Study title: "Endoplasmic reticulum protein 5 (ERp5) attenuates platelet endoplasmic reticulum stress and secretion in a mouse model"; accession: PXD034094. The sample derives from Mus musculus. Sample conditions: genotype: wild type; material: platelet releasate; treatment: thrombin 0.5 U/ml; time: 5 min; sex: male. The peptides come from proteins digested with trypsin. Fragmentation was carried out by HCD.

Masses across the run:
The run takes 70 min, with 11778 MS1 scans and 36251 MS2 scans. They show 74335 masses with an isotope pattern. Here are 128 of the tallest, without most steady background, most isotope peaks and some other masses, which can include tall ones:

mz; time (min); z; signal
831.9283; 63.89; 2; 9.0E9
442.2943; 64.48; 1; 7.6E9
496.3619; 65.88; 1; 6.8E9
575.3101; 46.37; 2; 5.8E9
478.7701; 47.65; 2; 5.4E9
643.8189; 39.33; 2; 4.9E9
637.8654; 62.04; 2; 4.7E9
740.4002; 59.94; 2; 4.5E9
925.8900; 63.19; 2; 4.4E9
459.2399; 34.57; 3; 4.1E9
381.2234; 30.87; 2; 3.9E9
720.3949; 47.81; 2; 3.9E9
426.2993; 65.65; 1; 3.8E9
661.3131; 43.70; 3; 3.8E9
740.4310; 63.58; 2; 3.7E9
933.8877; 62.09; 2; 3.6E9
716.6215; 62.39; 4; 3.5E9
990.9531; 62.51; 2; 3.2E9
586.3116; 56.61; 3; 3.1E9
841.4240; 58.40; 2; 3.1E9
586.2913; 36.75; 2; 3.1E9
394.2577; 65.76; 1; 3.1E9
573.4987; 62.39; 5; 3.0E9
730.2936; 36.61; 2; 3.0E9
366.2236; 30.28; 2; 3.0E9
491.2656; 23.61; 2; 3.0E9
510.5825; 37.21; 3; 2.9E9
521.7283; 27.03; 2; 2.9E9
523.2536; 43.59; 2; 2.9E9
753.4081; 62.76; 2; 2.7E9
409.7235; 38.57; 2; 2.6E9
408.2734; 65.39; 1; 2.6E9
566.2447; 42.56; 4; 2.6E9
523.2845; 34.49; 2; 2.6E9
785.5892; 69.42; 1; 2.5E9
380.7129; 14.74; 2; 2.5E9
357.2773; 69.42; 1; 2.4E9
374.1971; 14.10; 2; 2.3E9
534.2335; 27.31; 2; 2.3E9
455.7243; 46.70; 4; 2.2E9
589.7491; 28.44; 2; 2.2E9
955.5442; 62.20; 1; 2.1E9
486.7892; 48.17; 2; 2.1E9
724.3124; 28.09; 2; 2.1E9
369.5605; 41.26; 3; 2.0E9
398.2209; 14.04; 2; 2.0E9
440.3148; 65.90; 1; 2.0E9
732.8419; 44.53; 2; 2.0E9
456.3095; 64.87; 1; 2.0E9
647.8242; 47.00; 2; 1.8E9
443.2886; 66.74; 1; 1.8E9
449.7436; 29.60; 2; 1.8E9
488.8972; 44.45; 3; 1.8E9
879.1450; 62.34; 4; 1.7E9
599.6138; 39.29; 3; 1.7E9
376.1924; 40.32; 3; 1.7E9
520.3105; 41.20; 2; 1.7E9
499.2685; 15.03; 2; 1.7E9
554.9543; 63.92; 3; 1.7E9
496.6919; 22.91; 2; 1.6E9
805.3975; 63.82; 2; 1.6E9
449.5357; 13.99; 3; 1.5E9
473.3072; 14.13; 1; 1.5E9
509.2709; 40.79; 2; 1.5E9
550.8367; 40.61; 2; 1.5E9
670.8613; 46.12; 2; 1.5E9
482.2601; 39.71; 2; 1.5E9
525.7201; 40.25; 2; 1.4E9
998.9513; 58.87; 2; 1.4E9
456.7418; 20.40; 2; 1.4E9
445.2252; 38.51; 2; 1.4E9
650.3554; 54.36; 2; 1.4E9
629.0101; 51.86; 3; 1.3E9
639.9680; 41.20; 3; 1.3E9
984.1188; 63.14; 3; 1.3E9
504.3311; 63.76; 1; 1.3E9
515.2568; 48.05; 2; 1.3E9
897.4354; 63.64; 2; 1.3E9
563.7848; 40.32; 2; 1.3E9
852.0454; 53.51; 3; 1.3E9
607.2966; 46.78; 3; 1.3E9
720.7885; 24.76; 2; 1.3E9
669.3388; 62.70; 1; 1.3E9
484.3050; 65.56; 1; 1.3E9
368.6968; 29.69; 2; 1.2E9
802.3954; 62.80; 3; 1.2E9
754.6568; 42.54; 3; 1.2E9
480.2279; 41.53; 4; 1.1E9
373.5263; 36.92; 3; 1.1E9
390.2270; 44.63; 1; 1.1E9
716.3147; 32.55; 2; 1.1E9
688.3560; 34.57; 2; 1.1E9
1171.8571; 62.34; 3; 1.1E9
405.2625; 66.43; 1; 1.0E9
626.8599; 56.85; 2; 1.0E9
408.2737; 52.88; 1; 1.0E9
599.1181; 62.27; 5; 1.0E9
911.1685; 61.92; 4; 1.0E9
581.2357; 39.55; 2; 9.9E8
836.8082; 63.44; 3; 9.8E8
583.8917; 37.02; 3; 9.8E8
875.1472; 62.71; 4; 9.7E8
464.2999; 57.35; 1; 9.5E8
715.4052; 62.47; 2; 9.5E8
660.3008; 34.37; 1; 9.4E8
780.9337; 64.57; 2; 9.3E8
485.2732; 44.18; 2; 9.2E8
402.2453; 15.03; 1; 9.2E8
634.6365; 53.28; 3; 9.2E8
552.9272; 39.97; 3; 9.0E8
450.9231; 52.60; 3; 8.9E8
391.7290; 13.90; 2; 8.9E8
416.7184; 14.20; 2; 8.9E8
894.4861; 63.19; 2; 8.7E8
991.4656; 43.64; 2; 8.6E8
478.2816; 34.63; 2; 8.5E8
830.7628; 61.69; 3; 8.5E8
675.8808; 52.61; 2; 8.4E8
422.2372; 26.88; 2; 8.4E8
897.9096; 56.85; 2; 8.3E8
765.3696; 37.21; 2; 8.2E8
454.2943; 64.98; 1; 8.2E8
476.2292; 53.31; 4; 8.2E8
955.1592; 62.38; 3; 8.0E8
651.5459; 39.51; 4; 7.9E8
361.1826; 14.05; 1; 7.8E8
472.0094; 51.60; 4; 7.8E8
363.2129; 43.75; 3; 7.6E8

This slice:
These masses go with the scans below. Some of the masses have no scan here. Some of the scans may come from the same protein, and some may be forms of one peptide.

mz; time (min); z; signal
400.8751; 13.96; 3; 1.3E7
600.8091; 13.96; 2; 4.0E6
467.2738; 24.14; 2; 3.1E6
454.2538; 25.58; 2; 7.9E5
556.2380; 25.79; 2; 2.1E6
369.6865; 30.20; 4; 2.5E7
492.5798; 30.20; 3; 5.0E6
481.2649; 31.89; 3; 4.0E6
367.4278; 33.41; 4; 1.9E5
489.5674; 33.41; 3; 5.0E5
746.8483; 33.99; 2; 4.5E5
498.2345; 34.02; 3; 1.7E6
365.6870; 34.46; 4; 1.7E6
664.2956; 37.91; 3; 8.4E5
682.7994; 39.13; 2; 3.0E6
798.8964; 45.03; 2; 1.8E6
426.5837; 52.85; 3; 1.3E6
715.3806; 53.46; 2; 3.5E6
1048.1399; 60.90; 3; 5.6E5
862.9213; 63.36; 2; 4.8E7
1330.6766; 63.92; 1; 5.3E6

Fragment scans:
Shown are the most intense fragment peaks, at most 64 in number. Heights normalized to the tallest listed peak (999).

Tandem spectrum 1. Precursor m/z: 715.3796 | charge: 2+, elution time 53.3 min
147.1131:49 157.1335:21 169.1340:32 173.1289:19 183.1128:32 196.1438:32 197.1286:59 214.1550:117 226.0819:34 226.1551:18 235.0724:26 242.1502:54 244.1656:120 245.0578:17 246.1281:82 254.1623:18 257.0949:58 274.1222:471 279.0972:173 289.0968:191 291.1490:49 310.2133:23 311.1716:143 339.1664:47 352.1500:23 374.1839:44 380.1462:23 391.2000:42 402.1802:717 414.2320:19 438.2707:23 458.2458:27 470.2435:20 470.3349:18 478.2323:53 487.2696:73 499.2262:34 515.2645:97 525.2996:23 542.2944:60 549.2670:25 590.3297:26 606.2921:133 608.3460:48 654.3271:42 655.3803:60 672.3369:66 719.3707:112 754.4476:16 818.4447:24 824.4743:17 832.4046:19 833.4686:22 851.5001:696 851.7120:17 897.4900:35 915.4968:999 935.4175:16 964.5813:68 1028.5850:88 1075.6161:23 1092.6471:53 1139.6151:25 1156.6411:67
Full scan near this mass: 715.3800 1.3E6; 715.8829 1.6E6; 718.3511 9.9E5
Best hit: LC[Carbamidomethyl]QIPVLGASM[Oxidation]PK
Confidence in the match: firm
From: Latent-transforming growth factor beta-binding protein 1 (Ltbp1, Q8CG19)
Labelled peaks: 147.1131 y1; 169.1340 internal PV-28; 197.1286 internal PV; 214.1550 internal QI-28; 226.1551 y2-18; 235.0724 internal SM[Oxidation]; 242.1502 internal QI; 244.1656 y2; 246.1281 a2; 274.1222 b2; 289.0968 internal C[Carbamidomethyl]Q; 310.2133 internal IPV; 374.1839 a3; 391.2000 y3; 402.1802 b3; 414.2320 y4-64; 438.2707 internal QIPV; 478.2323 y4; 487.2696 a4; 515.2645 b4; 525.2996 internal PVLGAS; 542.2944 y6-64; 549.2670 y5; 606.2921 y6; 655.3803 y7-64; 719.3707 y7; 754.4476 y8-64; 818.4447 y8; 824.4743 b7; 851.5001 y9-64; 897.4900 y9-18; 915.4968 y9; 964.5813 y10-64; 1028.5850 y10; 1092.6471 y11-64; 1139.6151 y11-17; 1156.6411 y11

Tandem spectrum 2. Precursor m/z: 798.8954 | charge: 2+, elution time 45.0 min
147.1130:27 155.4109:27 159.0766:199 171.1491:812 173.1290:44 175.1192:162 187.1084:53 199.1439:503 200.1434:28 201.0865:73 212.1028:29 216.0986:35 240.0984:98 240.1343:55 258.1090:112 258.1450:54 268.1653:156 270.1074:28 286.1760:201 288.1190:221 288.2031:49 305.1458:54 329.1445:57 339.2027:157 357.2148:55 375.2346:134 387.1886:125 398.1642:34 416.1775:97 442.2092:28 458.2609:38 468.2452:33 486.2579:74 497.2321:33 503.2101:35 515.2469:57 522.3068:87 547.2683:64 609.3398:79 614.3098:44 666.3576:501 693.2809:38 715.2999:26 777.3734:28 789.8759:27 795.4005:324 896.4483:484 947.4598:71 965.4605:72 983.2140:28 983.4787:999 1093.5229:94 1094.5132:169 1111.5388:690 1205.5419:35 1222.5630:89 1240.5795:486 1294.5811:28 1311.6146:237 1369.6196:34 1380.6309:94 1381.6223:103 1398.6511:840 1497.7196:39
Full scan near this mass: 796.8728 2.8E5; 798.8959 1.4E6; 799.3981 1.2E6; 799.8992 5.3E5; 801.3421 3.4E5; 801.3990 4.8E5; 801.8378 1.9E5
Best hit: VVSAEQSTEGSFSLR
Confidence in the match: firm
From: Latent-transforming growth factor beta-binding protein 1 (Ltbp1, Q8CG19)
Labelled peaks: 159.0766 internal SA; 171.1491 a2; 175.1192 y1; 187.1084 internal VS; 199.1439 b2; 201.0865 internal AE; 216.0986 internal QS; 240.0984 internal EQ-18; 240.1343 internal VSA-18; 258.1090 internal EQ; 258.1450 internal VSA; 268.1653 b3-18; 270.1074 internal SAE-18; 286.1760 b3; 288.1190 internal SAE; 288.2031 y2; 329.1445 internal AEQ; 339.2027 b4-18; 357.2148 b4; 375.2346 y3; 387.1886 internal VSAE; 416.1775 internal SAEQ; 458.2609 a5; 468.2452 b5-18; 486.2579 b5; 522.3068 y4; 547.2683 y10-18^2+; 609.3398 y5; 614.3098 b6; 666.3576 y6; 795.4005 y7; 896.4483 y8; 965.4605 y9-18; 983.4787 y9; 1093.5229 y10-18; 1094.5132 y10-17; 1111.5388 y10; 1205.5419 b12-17; 1222.5630 b12; 1240.5795 y11; 1294.5811 y12-17; 1311.6146 y12; 1380.6309 y13-18; 1381.6223 y13-17; 1398.6511 y13; 1497.7196 y14

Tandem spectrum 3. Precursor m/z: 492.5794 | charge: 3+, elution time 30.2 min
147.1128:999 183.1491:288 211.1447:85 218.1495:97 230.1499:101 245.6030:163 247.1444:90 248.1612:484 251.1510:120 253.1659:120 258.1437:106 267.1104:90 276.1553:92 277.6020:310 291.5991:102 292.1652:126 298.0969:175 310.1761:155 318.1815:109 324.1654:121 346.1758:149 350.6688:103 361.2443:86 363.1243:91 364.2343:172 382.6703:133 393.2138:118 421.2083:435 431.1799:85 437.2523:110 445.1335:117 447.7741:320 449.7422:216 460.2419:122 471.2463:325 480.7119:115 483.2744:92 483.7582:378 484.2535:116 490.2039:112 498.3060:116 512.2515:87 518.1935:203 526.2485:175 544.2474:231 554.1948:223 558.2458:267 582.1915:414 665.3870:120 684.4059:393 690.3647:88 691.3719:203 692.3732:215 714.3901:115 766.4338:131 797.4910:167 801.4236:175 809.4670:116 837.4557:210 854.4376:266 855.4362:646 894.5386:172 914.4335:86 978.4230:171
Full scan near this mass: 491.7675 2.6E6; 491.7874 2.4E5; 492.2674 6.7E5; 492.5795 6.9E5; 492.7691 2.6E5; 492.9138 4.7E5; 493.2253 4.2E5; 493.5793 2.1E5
Best hit: HC[Carbamidomethyl]M[Oxidation]HPLSVHLTK
Confidence in the match: firm
From: Latent-transforming growth factor beta-binding protein 1 (Ltbp1, Q8CG19)
Labelled peaks: 147.1128 y1; 230.1499 y2-18; 248.1612 y2; 291.5991 b4^2+; 298.0969 b2; 324.1654 internal SVH; 361.2443 y3; 431.1799 b7-18^2+; 437.2523 internal LSVH; 445.1335 b3; 447.7741 y8^2+; 471.2463 precursor-64^3+; 480.7119 b8-18^2+; 498.3060 y4; 518.1935 b4-64; 554.1948 a4; 558.2458 b9^2+; 582.1915 b4; 684.4059 y6; 797.4910 y7; 894.5386 y8; 914.4335 b8-64; 978.4230 b8

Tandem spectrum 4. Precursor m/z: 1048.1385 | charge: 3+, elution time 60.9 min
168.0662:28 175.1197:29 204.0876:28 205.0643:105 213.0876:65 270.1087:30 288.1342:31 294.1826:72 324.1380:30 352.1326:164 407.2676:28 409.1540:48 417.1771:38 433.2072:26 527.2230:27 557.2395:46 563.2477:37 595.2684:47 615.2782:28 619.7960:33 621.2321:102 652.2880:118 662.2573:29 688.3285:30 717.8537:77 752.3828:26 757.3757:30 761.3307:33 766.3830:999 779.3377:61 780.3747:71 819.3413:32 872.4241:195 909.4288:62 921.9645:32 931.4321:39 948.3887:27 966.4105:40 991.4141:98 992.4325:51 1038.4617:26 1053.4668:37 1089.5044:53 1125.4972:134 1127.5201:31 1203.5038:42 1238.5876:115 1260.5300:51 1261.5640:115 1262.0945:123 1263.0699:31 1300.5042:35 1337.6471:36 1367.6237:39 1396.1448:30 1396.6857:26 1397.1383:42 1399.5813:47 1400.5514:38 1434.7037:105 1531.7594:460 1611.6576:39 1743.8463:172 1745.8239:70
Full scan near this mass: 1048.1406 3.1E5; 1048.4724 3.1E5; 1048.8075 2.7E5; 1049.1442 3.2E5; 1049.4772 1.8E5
Best hit: M[Oxidation]GFGPDPTFSSC[Carbamidomethyl]VPDPPVISEEKGPC[Carbamidomethyl]YR
Confidence in the match: firm
From: Latent-transforming growth factor beta-binding protein 1 (Ltbp1, Q8CG19)
Labelled peaks: 175.1197 y1; 205.0643 b2; 213.0876 internal PD; 270.1087 internal GPD; 288.1342 b3-64; 294.1826 internal PPV; 324.1380 a3; 352.1326 b3; 407.2676 internal PPVI; 409.1540 b4; 417.1771 internal FGPD; 433.2072 internal PTFS; 557.2395 b6-64; 563.2477 y9^2+; 595.2684 y4; 619.7960 y10^2+; 621.2321 b6; 652.2880 y5; 717.8537 y12^2+; 757.3757 y13-18^2+; 766.3830 y13^2+; 780.3747 y6; 819.3413 b8; 872.4241 y15^2+; 909.4288 y7; 921.9645 y16^2+; 948.3887 b9-18; 966.4105 b9; 1038.4617 y8; 1125.4972 y9; 1238.5876 y10; 1261.5640 y22^2+; 1300.5042 b12; 1337.6471 y11; 1367.6237 y24^2+; 1396.1448 y25^2+; 1399.5813 b13; 1434.7037 y12; 1531.7594 y13; 1611.6576 b15; 1743.8463 y15

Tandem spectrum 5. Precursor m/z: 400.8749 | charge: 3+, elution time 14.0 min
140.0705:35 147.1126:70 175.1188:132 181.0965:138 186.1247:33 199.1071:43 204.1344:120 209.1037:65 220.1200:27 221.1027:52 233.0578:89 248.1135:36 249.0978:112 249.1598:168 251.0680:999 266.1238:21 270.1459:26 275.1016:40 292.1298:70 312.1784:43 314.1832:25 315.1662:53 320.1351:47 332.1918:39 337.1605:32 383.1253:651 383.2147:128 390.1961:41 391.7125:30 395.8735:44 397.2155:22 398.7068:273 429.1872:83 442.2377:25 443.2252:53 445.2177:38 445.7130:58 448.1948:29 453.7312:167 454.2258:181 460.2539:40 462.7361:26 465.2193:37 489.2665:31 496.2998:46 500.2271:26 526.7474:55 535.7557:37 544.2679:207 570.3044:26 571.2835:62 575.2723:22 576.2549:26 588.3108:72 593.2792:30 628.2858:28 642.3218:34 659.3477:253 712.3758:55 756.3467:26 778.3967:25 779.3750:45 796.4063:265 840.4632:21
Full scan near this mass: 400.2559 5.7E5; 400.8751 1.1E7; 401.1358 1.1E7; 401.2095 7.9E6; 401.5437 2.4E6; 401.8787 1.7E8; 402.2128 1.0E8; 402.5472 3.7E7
Best hit: LYQHAQQQGK
Confidence in the match: firm
From: Latent-transforming growth factor beta-binding protein 1 (Ltbp1, Q8CG19)
Labelled peaks: 147.1126 y1; 186.1247 y2-18; 204.1344 y2; 249.1598 a2; 314.1832 y3-18; 315.1662 y3-17; 332.1918 y3; 337.1605 internal QHA; 390.1961 y7-17^2+; 398.7068 y7^2+; 429.1872 internal YQH; 442.2377 y4-18; 443.2252 y4-17; 454.2258 y8-17^2+; 460.2539 y4; 462.7361 y8^2+; 465.2193 internal QHAQ; 500.2271 internal YQHA; 535.7557 y9-17^2+; 544.2679 y9^2+; 571.2835 y5-17; 588.3108 y5; 642.3218 y6-17; 659.3477 y6; 779.3750 y7-17; 796.4063 y7

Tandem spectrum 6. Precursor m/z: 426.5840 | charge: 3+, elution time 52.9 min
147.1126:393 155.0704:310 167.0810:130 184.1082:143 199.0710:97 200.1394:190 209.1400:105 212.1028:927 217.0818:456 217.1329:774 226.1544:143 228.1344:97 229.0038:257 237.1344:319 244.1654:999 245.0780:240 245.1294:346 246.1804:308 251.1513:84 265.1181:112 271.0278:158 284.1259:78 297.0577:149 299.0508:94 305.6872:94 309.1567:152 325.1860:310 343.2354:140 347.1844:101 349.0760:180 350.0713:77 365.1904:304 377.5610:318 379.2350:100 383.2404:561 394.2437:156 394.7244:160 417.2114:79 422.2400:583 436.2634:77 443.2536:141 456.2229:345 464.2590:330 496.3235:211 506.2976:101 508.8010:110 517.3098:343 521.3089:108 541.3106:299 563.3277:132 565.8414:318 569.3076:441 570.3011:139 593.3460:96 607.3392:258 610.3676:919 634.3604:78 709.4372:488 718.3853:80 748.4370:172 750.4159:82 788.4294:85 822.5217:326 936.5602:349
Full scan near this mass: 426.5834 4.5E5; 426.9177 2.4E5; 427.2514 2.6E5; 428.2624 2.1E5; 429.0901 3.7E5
Best hit: FPPNIVNIHVK
Confidence in the match: firm
From: Latent-transforming growth factor beta-binding protein 1 (Ltbp1, Q8CG19)
Labelled peaks: 147.1126 y1; 217.1329 a2; 245.1294 b2; 246.1804 y2; 305.6872 y5^2+; 309.1567 internal PPN; 325.1860 internal PNI; 365.1904 internal NIH; 377.5610 y10^3+; 383.2404 y3; 422.2400 internal PPNI; 456.2229 b4; 464.2590 internal VNIH; 496.3235 y4; 508.8010 y9-17^2+; 517.3098 y9^2+; 521.3089 internal PPNIV; 541.3106 a5; 565.8414 y10^2+; 569.3076 b5; 593.3460 y5-17; 610.3676 y5; 709.4372 y6; 822.5217 y7; 936.5602 y8

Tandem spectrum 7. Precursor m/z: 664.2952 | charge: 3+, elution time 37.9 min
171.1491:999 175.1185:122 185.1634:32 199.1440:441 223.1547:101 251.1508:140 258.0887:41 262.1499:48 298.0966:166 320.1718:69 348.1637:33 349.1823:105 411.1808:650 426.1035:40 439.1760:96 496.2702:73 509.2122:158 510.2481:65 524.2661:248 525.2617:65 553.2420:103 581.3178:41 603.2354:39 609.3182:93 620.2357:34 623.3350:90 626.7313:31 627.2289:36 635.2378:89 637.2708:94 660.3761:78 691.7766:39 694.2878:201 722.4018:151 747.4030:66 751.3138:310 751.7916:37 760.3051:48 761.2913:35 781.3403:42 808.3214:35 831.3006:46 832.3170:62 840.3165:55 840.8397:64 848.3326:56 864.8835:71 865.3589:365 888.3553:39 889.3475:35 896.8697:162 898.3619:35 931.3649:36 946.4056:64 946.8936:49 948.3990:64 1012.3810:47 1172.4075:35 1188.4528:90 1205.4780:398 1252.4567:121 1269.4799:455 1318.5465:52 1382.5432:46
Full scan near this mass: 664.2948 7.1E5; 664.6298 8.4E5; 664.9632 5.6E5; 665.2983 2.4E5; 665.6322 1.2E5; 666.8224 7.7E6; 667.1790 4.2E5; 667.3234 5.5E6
Best hit: VVIC[Carbamidomethyl]HLPC[Carbamidomethyl]M[Oxidation]NGGQC[Carbamidomethyl]SSR
Confidence in the match: firm
From: Latent-transforming growth factor beta-binding protein 1 (Ltbp1, Q8CG19)
Labelled peaks: 171.1491 a2; 175.1185 y1; 199.1440 b2; 223.1547 internal HL-28; 251.1508 internal HL; 258.0887 internal PC[Carbamidomethyl]; 262.1499 y2; 298.0966 internal C[Carbamidomethyl]H; 349.1823 y3; 411.1808 internal IC[Carbamidomethyl]H; 509.2122 y4; 510.2481 internal VIC[Carbamidomethyl]H; 524.2661 internal IC[Carbamidomethyl]HL; 581.3178 a5; 609.3182 b5; 620.2357 y5-17; 626.7313 y11-17^2+; 627.2289 y11-17^2+ isotope; 635.2378 y11^2+; 637.2708 y5; 691.7766 y12^2+; 694.2878 y6; 722.4018 b6; 751.3138 y7; 751.7916 y13-17^2+; 760.3051 y13^2+; 840.3165 y14^2+; 848.3326 y8-17; 865.3589 y8; 888.3553 y15-17^2+; 896.8697 y15^2+; 946.4056 y16^2+; 948.3990 y9-64; 1012.3810 y9; 1172.4075 y10; 1205.4780 y11-64; 1252.4567 y11-17; 1269.4799 y11; 1382.5432 y12

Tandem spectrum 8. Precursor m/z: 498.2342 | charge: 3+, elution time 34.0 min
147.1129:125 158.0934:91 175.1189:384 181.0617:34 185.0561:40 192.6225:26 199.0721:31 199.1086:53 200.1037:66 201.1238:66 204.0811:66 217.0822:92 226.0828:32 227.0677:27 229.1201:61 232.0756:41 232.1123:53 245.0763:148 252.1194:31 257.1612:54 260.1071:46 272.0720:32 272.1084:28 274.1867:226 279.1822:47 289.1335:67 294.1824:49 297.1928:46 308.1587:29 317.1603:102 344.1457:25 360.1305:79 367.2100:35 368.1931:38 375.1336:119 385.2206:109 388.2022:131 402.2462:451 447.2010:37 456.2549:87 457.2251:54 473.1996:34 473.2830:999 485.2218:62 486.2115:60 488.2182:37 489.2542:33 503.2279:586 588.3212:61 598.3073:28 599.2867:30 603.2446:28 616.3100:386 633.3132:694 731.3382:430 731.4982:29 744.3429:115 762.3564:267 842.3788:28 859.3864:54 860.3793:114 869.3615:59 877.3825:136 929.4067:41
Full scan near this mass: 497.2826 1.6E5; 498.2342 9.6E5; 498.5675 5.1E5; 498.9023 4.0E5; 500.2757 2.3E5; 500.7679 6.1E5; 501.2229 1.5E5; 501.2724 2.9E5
Best hit: KC[Carbamidomethyl]VDIDEC[Carbamidomethyl]AQVR
Confidence in the match: firm
From: Latent-transforming growth factor beta-binding protein 1 (Ltbp1, Q8CG19)
Labelled peaks: 158.0934 y1-17; 175.1189 y1; 200.1037 internal AQ; 201.1238 internal DI-28; 204.0811 internal C[Carbamidomethyl]A-28; 217.0822 internal DE-28; 227.0677 internal DE-18; 229.1201 internal DI; 232.0756 internal C[Carbamidomethyl]A; 232.1123 internal C[Carbamidomethyl]V-28; 245.0763 internal DE; 252.1194 b4^2+; 257.1612 y2-17; 260.1071 internal C[Carbamidomethyl]V; 272.1084 b2-17; 274.1867 y2; 289.1335 b2; 317.1603 y5^2+; 344.1457 internal DID; 360.1305 internal C[Carbamidomethyl]AQ; 375.1336 internal C[Carbamidomethyl]VD; 385.2206 y3-17; 388.2022 b3; 402.2462 y3; 456.2549 y4-17; 473.2830 y4; 485.2218 b4-18; 488.2182 internal C[Carbamidomethyl]VDI; 503.2279 b4; 588.3212 a5; 598.3073 b5-18; 599.2867 b5-17; 616.3100 b5; 633.3132 y5; 731.3382 b6; 744.3429 y6-18; 762.3564 y6; 842.3788 b7-18; 860.3793 b7; 877.3825 y7

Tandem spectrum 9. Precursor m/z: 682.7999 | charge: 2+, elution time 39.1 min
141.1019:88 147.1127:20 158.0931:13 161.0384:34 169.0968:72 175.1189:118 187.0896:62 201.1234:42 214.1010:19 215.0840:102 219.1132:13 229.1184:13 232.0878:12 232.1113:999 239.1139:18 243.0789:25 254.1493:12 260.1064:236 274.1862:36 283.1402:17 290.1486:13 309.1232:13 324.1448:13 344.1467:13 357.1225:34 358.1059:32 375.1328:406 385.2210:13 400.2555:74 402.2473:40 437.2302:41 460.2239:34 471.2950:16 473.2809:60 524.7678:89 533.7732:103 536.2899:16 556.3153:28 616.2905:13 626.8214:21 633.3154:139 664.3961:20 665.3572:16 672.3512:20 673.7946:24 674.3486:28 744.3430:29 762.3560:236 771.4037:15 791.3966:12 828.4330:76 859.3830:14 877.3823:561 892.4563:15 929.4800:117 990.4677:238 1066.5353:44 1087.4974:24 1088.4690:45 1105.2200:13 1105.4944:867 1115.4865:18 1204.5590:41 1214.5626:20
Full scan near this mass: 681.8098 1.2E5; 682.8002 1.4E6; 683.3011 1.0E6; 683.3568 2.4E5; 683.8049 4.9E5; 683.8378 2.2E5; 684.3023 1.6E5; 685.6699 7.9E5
Relative to scan 8, the neutral mass is about 128.10 Da lighter. The peaks in common include scan 8's y1, y2, y3, y4, y5, y6 and y7. Moved by the same mass: that scan's b3 to 260.1064 (b2 here), b4 to 375.1328 (b3 here).
Best hit: C[Carbamidomethyl]VDIDEC[Carbamidomethyl]AQVR
Confidence in the match: firm
From: Latent-transforming growth factor beta-binding protein 1 (Ltbp1, Q8CG19)
Labelled peaks: 158.0931 y1-17; 175.1189 y1; 201.1234 internal DI-28; 229.1184 internal DI; 232.1113 a2; 260.1064 b2; 274.1862 y2; 344.1467 internal DID; 357.1225 b3-18; 375.1328 b3; 385.2210 y3-17; 402.2473 y3; 473.2809 y4; 616.2905 y5-17; 633.3154 y5; 673.7946 precursor-18^2+; 744.3430 y6-18; 762.3560 y6; 877.3823 y7; 990.4677 y8; 1088.4690 y9-17; 1105.4944 y9; 1204.5590 y10

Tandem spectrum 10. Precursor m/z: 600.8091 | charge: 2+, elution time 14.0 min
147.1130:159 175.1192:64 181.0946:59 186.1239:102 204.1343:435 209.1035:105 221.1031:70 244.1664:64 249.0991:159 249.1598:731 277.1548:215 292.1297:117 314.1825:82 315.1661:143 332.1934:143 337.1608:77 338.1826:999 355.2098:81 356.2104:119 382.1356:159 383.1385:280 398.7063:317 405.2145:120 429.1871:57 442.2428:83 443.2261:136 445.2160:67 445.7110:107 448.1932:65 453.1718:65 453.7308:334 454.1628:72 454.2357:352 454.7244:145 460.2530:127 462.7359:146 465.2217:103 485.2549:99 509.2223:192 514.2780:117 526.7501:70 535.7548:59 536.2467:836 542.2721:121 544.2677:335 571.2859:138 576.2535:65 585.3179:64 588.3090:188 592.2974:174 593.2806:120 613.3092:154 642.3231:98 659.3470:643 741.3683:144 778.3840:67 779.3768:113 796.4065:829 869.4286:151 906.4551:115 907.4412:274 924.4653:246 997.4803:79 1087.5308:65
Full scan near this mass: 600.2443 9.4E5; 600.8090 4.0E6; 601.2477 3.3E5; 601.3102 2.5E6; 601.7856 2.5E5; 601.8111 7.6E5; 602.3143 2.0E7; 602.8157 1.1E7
Same neutral mass as scan 5, at another charge and at about the same time. Recurring here: that scan's y3, y4, y5, y6, y7, y7^2+, y8^2+ and y9^2+.
Best hit: LYQHAQQQGK
Confidence in the match: firm
From: Latent-transforming growth factor beta-binding protein 1 (Ltbp1, Q8CG19)
Labelled peaks: 147.1130 y1; 186.1239 y2-18; 204.1343 y2; 209.1035 internal HA; 249.1598 a2; 277.1548 b2; 292.1297 internal YQ; 314.1825 y3-18; 315.1661 y3-17; 332.1934 y3; 337.1608 internal QHA; 398.7063 y7^2+; 405.2145 b3; 429.1871 internal YQH; 442.2428 y4-18; 443.2261 y4-17; 460.2530 y4; 462.7359 y8^2+; 465.2217 internal QHAQ; 514.2780 a4; 535.7548 y9-17^2+; 542.2721 b4; 544.2677 y9^2+; 571.2859 y5-17; 585.3179 a5; 588.3090 y5; 592.2974 precursor-17^2+; 613.3092 b5; 642.3231 y6-17; 659.3470 y6; 741.3683 b6; 779.3768 y7-17; 796.4065 y7; 869.4286 b7; 907.4412 y8-17; 924.4653 y8; 997.4803 b8; 1087.5308 y9

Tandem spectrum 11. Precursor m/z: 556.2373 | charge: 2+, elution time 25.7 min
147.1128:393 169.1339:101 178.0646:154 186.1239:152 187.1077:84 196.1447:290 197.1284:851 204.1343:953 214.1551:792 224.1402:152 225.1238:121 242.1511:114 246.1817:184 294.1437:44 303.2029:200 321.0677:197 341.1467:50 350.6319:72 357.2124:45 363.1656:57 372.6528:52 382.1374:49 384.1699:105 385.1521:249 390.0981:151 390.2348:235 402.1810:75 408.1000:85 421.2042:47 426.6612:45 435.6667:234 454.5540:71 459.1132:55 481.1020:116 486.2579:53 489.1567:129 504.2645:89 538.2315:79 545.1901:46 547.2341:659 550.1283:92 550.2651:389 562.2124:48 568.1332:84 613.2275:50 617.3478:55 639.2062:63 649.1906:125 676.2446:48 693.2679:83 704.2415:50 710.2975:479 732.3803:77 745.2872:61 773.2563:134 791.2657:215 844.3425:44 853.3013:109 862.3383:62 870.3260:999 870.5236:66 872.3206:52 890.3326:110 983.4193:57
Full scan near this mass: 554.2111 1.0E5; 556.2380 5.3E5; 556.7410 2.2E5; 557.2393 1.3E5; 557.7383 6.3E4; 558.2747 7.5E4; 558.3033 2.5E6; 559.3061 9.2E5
Best hit: QIC[Carbamidomethyl]C[Carbamidomethyl]C[Carbamidomethyl]SVGK
Confidence in the match: firm
From: Latent-transforming growth factor beta-binding protein 1 (Ltbp1, Q8CG19) (or a close relative)
Labelled peaks: 147.1128 y1; 186.1239 y2-18; 187.1077 y2-17; 204.1343 y2; 214.1551 a2; 224.1402 b2-18; 225.1238 b2-17; 242.1511 b2; 303.2029 y3; 321.0677 internal C[Carbamidomethyl]C[Carbamidomethyl]; 384.1699 b3-18; 385.1521 b3-17; 390.2348 y4; 402.1810 b3; 408.1000 internal C[Carbamidomethyl]C[Carbamidomethyl]S; 426.6612 y7-18^2+; 435.6667 y7^2+; 481.1020 internal C[Carbamidomethyl]C[Carbamidomethyl]C[Carbamidomethyl]; 545.1901 b4-17; 547.2341 precursor-18^2+; 550.2651 y5; 562.2124 b4; 568.1332 internal C[Carbamidomethyl]C[Carbamidomethyl]C[Carbamidomethyl]S; 693.2679 y6-17; 710.2975 y6; 791.2657 b6-18; 853.3013 y7-17; 870.3260 y7; 890.3326 b7-18; 983.4193 y8

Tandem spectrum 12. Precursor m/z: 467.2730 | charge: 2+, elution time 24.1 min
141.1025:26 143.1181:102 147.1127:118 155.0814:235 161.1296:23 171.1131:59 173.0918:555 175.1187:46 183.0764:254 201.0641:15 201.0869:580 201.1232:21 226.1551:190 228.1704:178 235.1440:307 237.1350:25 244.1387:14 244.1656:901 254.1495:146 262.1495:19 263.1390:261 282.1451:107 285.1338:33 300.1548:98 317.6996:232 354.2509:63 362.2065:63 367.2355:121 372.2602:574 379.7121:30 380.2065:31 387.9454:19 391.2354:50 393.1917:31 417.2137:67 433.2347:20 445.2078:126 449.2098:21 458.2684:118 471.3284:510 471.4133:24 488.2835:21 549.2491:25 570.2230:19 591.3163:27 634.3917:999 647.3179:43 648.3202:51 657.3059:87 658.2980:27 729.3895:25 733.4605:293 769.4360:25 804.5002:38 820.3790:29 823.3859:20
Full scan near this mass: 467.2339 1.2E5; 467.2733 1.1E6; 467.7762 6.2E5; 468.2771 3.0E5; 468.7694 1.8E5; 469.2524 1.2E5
Best hit: EAVYVKPK
Confidence in the match: firm
From: Latent-transforming growth factor beta-binding protein 1 (Ltbp1, Q8CG19)
Labelled peaks: 143.1181 internal AV-28; 147.1127 y1; 171.1131 internal AV; 173.0918 a2; 183.0764 b2-18; 201.0869 b2; 226.1551 y2-18; 228.1704 internal VK; 235.1440 internal VY-28; 244.1656 y2; 263.1390 internal VY; 282.1451 b3-18; 300.1548 b3; 317.6996 y5^2+; 354.2509 y3-18; 362.2065 internal VYV; 367.2355 y6^2+; 372.2602 y3; 391.2354 internal YVK; 445.2078 b4-18; 458.2684 precursor-18^2+; 471.3284 y4; 488.2835 internal YVKP; 634.3917 y5; 733.4605 y6; 804.5002 y7

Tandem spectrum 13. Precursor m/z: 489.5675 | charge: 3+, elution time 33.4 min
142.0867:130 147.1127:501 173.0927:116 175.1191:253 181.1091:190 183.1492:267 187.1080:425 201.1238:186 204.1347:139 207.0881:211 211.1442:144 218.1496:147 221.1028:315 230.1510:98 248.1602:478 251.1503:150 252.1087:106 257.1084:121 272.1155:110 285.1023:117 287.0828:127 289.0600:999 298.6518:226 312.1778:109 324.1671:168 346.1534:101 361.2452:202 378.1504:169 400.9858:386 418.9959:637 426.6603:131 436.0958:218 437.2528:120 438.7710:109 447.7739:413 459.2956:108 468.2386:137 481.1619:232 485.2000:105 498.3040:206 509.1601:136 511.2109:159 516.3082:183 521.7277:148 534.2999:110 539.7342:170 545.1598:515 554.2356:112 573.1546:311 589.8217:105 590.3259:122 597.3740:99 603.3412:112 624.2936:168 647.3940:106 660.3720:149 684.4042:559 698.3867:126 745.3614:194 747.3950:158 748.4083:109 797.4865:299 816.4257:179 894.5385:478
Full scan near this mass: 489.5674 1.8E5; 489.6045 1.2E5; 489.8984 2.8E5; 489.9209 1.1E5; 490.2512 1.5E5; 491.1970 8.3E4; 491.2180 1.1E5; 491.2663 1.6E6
Against scan 3, this peptide measures about 9.04 Da lighter. Recurring here: that scan's y1, y2, y3, y4, y6, y7, y8 and y8^2+. Moved by the same mass, divided by the ion's charge: that scan's b2 to 289.0600, b3 to 436.0958, b4 to 573.1546, b4^2+ to 287.0828.
Best hit: HC[Trioxidation]M[Oxidation]HPLSVHLTK
Confidence in the match: good
From: Latent-transforming growth factor beta-binding protein 1 (Ltbp1, Q8CG19)
Labelled peaks: 147.1127 y1; 183.1492 internal PL-28; 187.1080 internal SV; 201.1238 internal LS; 211.1442 internal PL; 230.1510 y2-18; 248.1602 y2; 251.1503 internal HL; 257.1084 internal M[Oxidation]H-28; 285.1023 internal M[Oxidation]H; 287.0828 b4^2+; 289.0600 b2; 324.1671 internal SVH; 361.2452 y3; 426.6603 b7-18^2+; 436.0958 b3; 437.2528 internal LSVH; 438.7710 y8-18^2+; 447.7739 y8^2+; 468.2386 precursor-64^3+; 485.2000 b8^2+; 498.3040 y4; 509.1601 b4-64; 516.3082 y9^2+; 534.2999 internal PLSVH; 545.1598 a4; 573.1546 b4; 589.8217 y10^2+; 590.3259 y10^2+ isotope; 597.3740 y5; 684.4042 y6; 797.4865 y7; 894.5385 y8

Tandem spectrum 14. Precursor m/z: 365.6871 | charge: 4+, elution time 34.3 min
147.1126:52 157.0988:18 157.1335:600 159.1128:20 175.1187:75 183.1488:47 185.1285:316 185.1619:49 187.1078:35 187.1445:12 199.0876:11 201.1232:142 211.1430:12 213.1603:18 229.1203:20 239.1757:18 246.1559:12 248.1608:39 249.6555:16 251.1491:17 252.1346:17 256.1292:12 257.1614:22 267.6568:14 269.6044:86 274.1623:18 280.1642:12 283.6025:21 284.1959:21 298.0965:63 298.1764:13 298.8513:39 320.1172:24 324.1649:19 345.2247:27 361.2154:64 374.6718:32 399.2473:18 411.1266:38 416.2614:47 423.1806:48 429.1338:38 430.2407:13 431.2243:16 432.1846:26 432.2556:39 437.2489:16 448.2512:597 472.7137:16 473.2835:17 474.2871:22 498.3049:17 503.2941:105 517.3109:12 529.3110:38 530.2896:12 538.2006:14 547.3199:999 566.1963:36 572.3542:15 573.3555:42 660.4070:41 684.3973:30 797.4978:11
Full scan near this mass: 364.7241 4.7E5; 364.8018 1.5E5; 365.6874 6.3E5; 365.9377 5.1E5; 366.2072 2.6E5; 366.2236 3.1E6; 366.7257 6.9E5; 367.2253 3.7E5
Relative to scan 3, the neutral mass is about 16.00 Da lighter. Recurring here: that scan's b2, y1, y2, y4, y6 and y7. Moved by the same mass, divided by the ion's charge: that scan's b3 to 429.1338, b4 to 566.1963, b4^2+ to 283.6025.
Best hit: HC[Carbamidomethyl]MHPLSVHLTK
Confidence in the match: good
From: Latent-transforming growth factor beta-binding protein 1 (Ltbp1, Q8CG19)
Labelled peaks: 147.1126 y1; 248.1608 y2; 249.6555 y4^2+; 283.6025 b4^2+; 298.0965 b2; 298.8513 y8^3+; 399.2473 y7^2+; 411.1266 b3-18; 423.1806 b7-18^2+; 429.1338 b3; 432.1846 b7^2+; 472.7137 b8-18^2+; 498.3049 y4; 538.2006 a4; 566.1963 b4; 684.3973 y6; 797.4978 y7

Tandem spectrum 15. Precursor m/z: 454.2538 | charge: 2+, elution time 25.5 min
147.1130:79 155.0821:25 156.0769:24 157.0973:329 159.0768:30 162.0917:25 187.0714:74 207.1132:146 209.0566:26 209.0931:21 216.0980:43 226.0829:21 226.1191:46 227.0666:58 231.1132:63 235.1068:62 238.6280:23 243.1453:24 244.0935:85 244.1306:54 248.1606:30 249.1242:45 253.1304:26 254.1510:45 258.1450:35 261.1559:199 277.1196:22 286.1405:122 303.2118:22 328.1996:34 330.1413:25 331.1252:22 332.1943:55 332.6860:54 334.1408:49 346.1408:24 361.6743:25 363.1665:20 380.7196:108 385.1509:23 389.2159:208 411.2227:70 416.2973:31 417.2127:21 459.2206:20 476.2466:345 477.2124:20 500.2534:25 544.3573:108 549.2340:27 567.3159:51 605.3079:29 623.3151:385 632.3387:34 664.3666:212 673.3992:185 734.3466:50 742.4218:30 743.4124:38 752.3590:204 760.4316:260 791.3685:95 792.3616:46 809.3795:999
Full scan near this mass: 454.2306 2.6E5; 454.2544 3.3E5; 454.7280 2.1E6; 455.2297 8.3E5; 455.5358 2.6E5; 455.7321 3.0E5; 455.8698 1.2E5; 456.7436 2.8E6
Best hit: FSEQLRK
Confidence in the match: firm
From: Latent-transforming growth factor beta-binding protein 1 (Ltbp1, Q8CG19)
Labelled peaks: 147.1130 y1; 207.1132 a2; 235.1068 b2; 303.2118 y2; 328.1996 y5-18^2+; 346.1408 b3-18; 380.7196 y6^2+; 416.2973 y3; 544.3573 y4; 673.3992 y5; 742.4218 y6-18; 760.4316 y6
Apparently also in the isolation window: VGEFSGANK, charge 2, m/z 454.73; its peaks: 157.0973 b2; 261.1559 y2; 286.1405 b3; 332.1943 y3; 389.2159 y4; 476.2466 y5; 623.3151 y6; 752.3590 y7; 809.3795 y8

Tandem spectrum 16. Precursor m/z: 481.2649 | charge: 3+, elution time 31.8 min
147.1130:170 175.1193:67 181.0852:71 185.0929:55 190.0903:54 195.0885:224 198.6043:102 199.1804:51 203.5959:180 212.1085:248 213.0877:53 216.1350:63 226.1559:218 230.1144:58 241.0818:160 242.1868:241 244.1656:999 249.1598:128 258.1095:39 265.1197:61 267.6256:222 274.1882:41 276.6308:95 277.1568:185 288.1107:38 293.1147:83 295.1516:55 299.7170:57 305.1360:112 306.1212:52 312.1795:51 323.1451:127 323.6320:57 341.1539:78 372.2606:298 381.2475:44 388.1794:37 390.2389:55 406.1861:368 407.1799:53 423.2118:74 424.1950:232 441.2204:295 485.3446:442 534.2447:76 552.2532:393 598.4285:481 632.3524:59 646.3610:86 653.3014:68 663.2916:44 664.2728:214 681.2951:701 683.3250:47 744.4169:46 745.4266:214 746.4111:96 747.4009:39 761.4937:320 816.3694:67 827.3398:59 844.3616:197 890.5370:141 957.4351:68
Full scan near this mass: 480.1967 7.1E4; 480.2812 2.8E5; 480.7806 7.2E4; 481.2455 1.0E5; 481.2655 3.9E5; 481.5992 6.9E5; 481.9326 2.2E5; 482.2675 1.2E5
Best hit: HGQTQEYLLKPK
Confidence in the match: firm
From: Latent-transforming growth factor beta-binding protein 1 (Ltbp1, Q8CG19)
Labelled peaks: 147.1130 y1; 195.0885 b2; 203.5959 b4-18^2+; 226.1559 y2-18; 230.1144 internal QT; 242.1868 internal LK; 244.1656 y2; 249.1598 internal YL-28; 258.1095 internal QE; 265.1197 internal EY-28; 267.6256 b5-18^2+; 276.6308 b5^2+; 277.1568 internal YL; 293.1147 internal EY; 295.1516 a3; 299.7170 y5^2+; 305.1360 b3-18; 306.1212 b3-17; 323.1451 b3; 341.1539 b6^2+; 372.2606 y3; 381.2475 y6^2+; 390.2389 internal YLL; 406.1861 b4-18; 424.1950 b4; 485.3446 y4; 534.2447 b5-18; 552.2532 b5; 598.4285 y5; 653.3014 a6; 663.2916 b6-18; 664.2728 b6-17; 681.2951 b6; 761.4937 y6; 816.3694 a7; 827.3398 b7-17; 844.3616 b7; 890.5370 y7; 957.4351 b8

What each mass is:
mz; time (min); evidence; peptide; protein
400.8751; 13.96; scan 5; LYQHAQQQGK; Ltbp1
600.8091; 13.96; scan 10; LYQHAQQQGK; Ltbp1
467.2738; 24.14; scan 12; EAVYVKPK; Ltbp1
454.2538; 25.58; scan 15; FSEQLRK; Ltbp1
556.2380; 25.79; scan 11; QIC[Carbamidomethyl]C[Carbamidomethyl]C[Carbamidomethyl]SVGK; Ltbp1 (or a close relative)
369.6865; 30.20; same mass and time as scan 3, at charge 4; HC[Carbamidomethyl]M[Oxidation]HPLSVHLTK; Ltbp1
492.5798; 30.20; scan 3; HC[Carbamidomethyl]M[Oxidation]HPLSVHLTK; Ltbp1
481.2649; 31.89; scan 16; HGQTQEYLLKPK; Ltbp1
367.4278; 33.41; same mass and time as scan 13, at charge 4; HC[Trioxidation]M[Oxidation]HPLSVHLTK; Ltbp1
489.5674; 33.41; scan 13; HC[Trioxidation]M[Oxidation]HPLSVHLTK; Ltbp1
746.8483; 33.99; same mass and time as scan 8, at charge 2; KC[Carbamidomethyl]VDIDEC[Carbamidomethyl]AQVR; Ltbp1
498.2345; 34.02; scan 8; KC[Carbamidomethyl]VDIDEC[Carbamidomethyl]AQVR; Ltbp1
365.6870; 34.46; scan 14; HC[Carbamidomethyl]MHPLSVHLTK; Ltbp1
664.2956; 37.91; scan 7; VVIC[Carbamidomethyl]HLPC[Carbamidomethyl]M[Oxidation]NGGQC[Carbamidomethyl]SSR; Ltbp1
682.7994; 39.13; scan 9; C[Carbamidomethyl]VDIDEC[Carbamidomethyl]AQVR; Ltbp1
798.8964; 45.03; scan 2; VVSAEQSTEGSFSLR; Ltbp1
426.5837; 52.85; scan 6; FPPNIVNIHVK; Ltbp1
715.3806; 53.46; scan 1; LC[Carbamidomethyl]QIPVLGASM[Oxidation]PK; Ltbp1
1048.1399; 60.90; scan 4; M[Oxidation]GFGPDPTFSSC[Carbamidomethyl]VPDPPVISEEKGPC[Carbamidomethyl]YR; Ltbp1
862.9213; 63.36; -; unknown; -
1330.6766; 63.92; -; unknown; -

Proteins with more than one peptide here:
- Scans 1, 2, 3, 4, 5, 6, 7, 8, 9, 10, 11, 12, 13, 14, 15 and 16: 13 peptides of Latent-transforming growth factor beta-binding protein 1 (Ltbp1, Q8CG19). These scans cover residues 293-304, 311-325, 392-408, 421-443, 470-480, 646-673, 680-700, 745-752 and 898-915 of its 1712 residues. 1 of the peptides could also come from a close relative.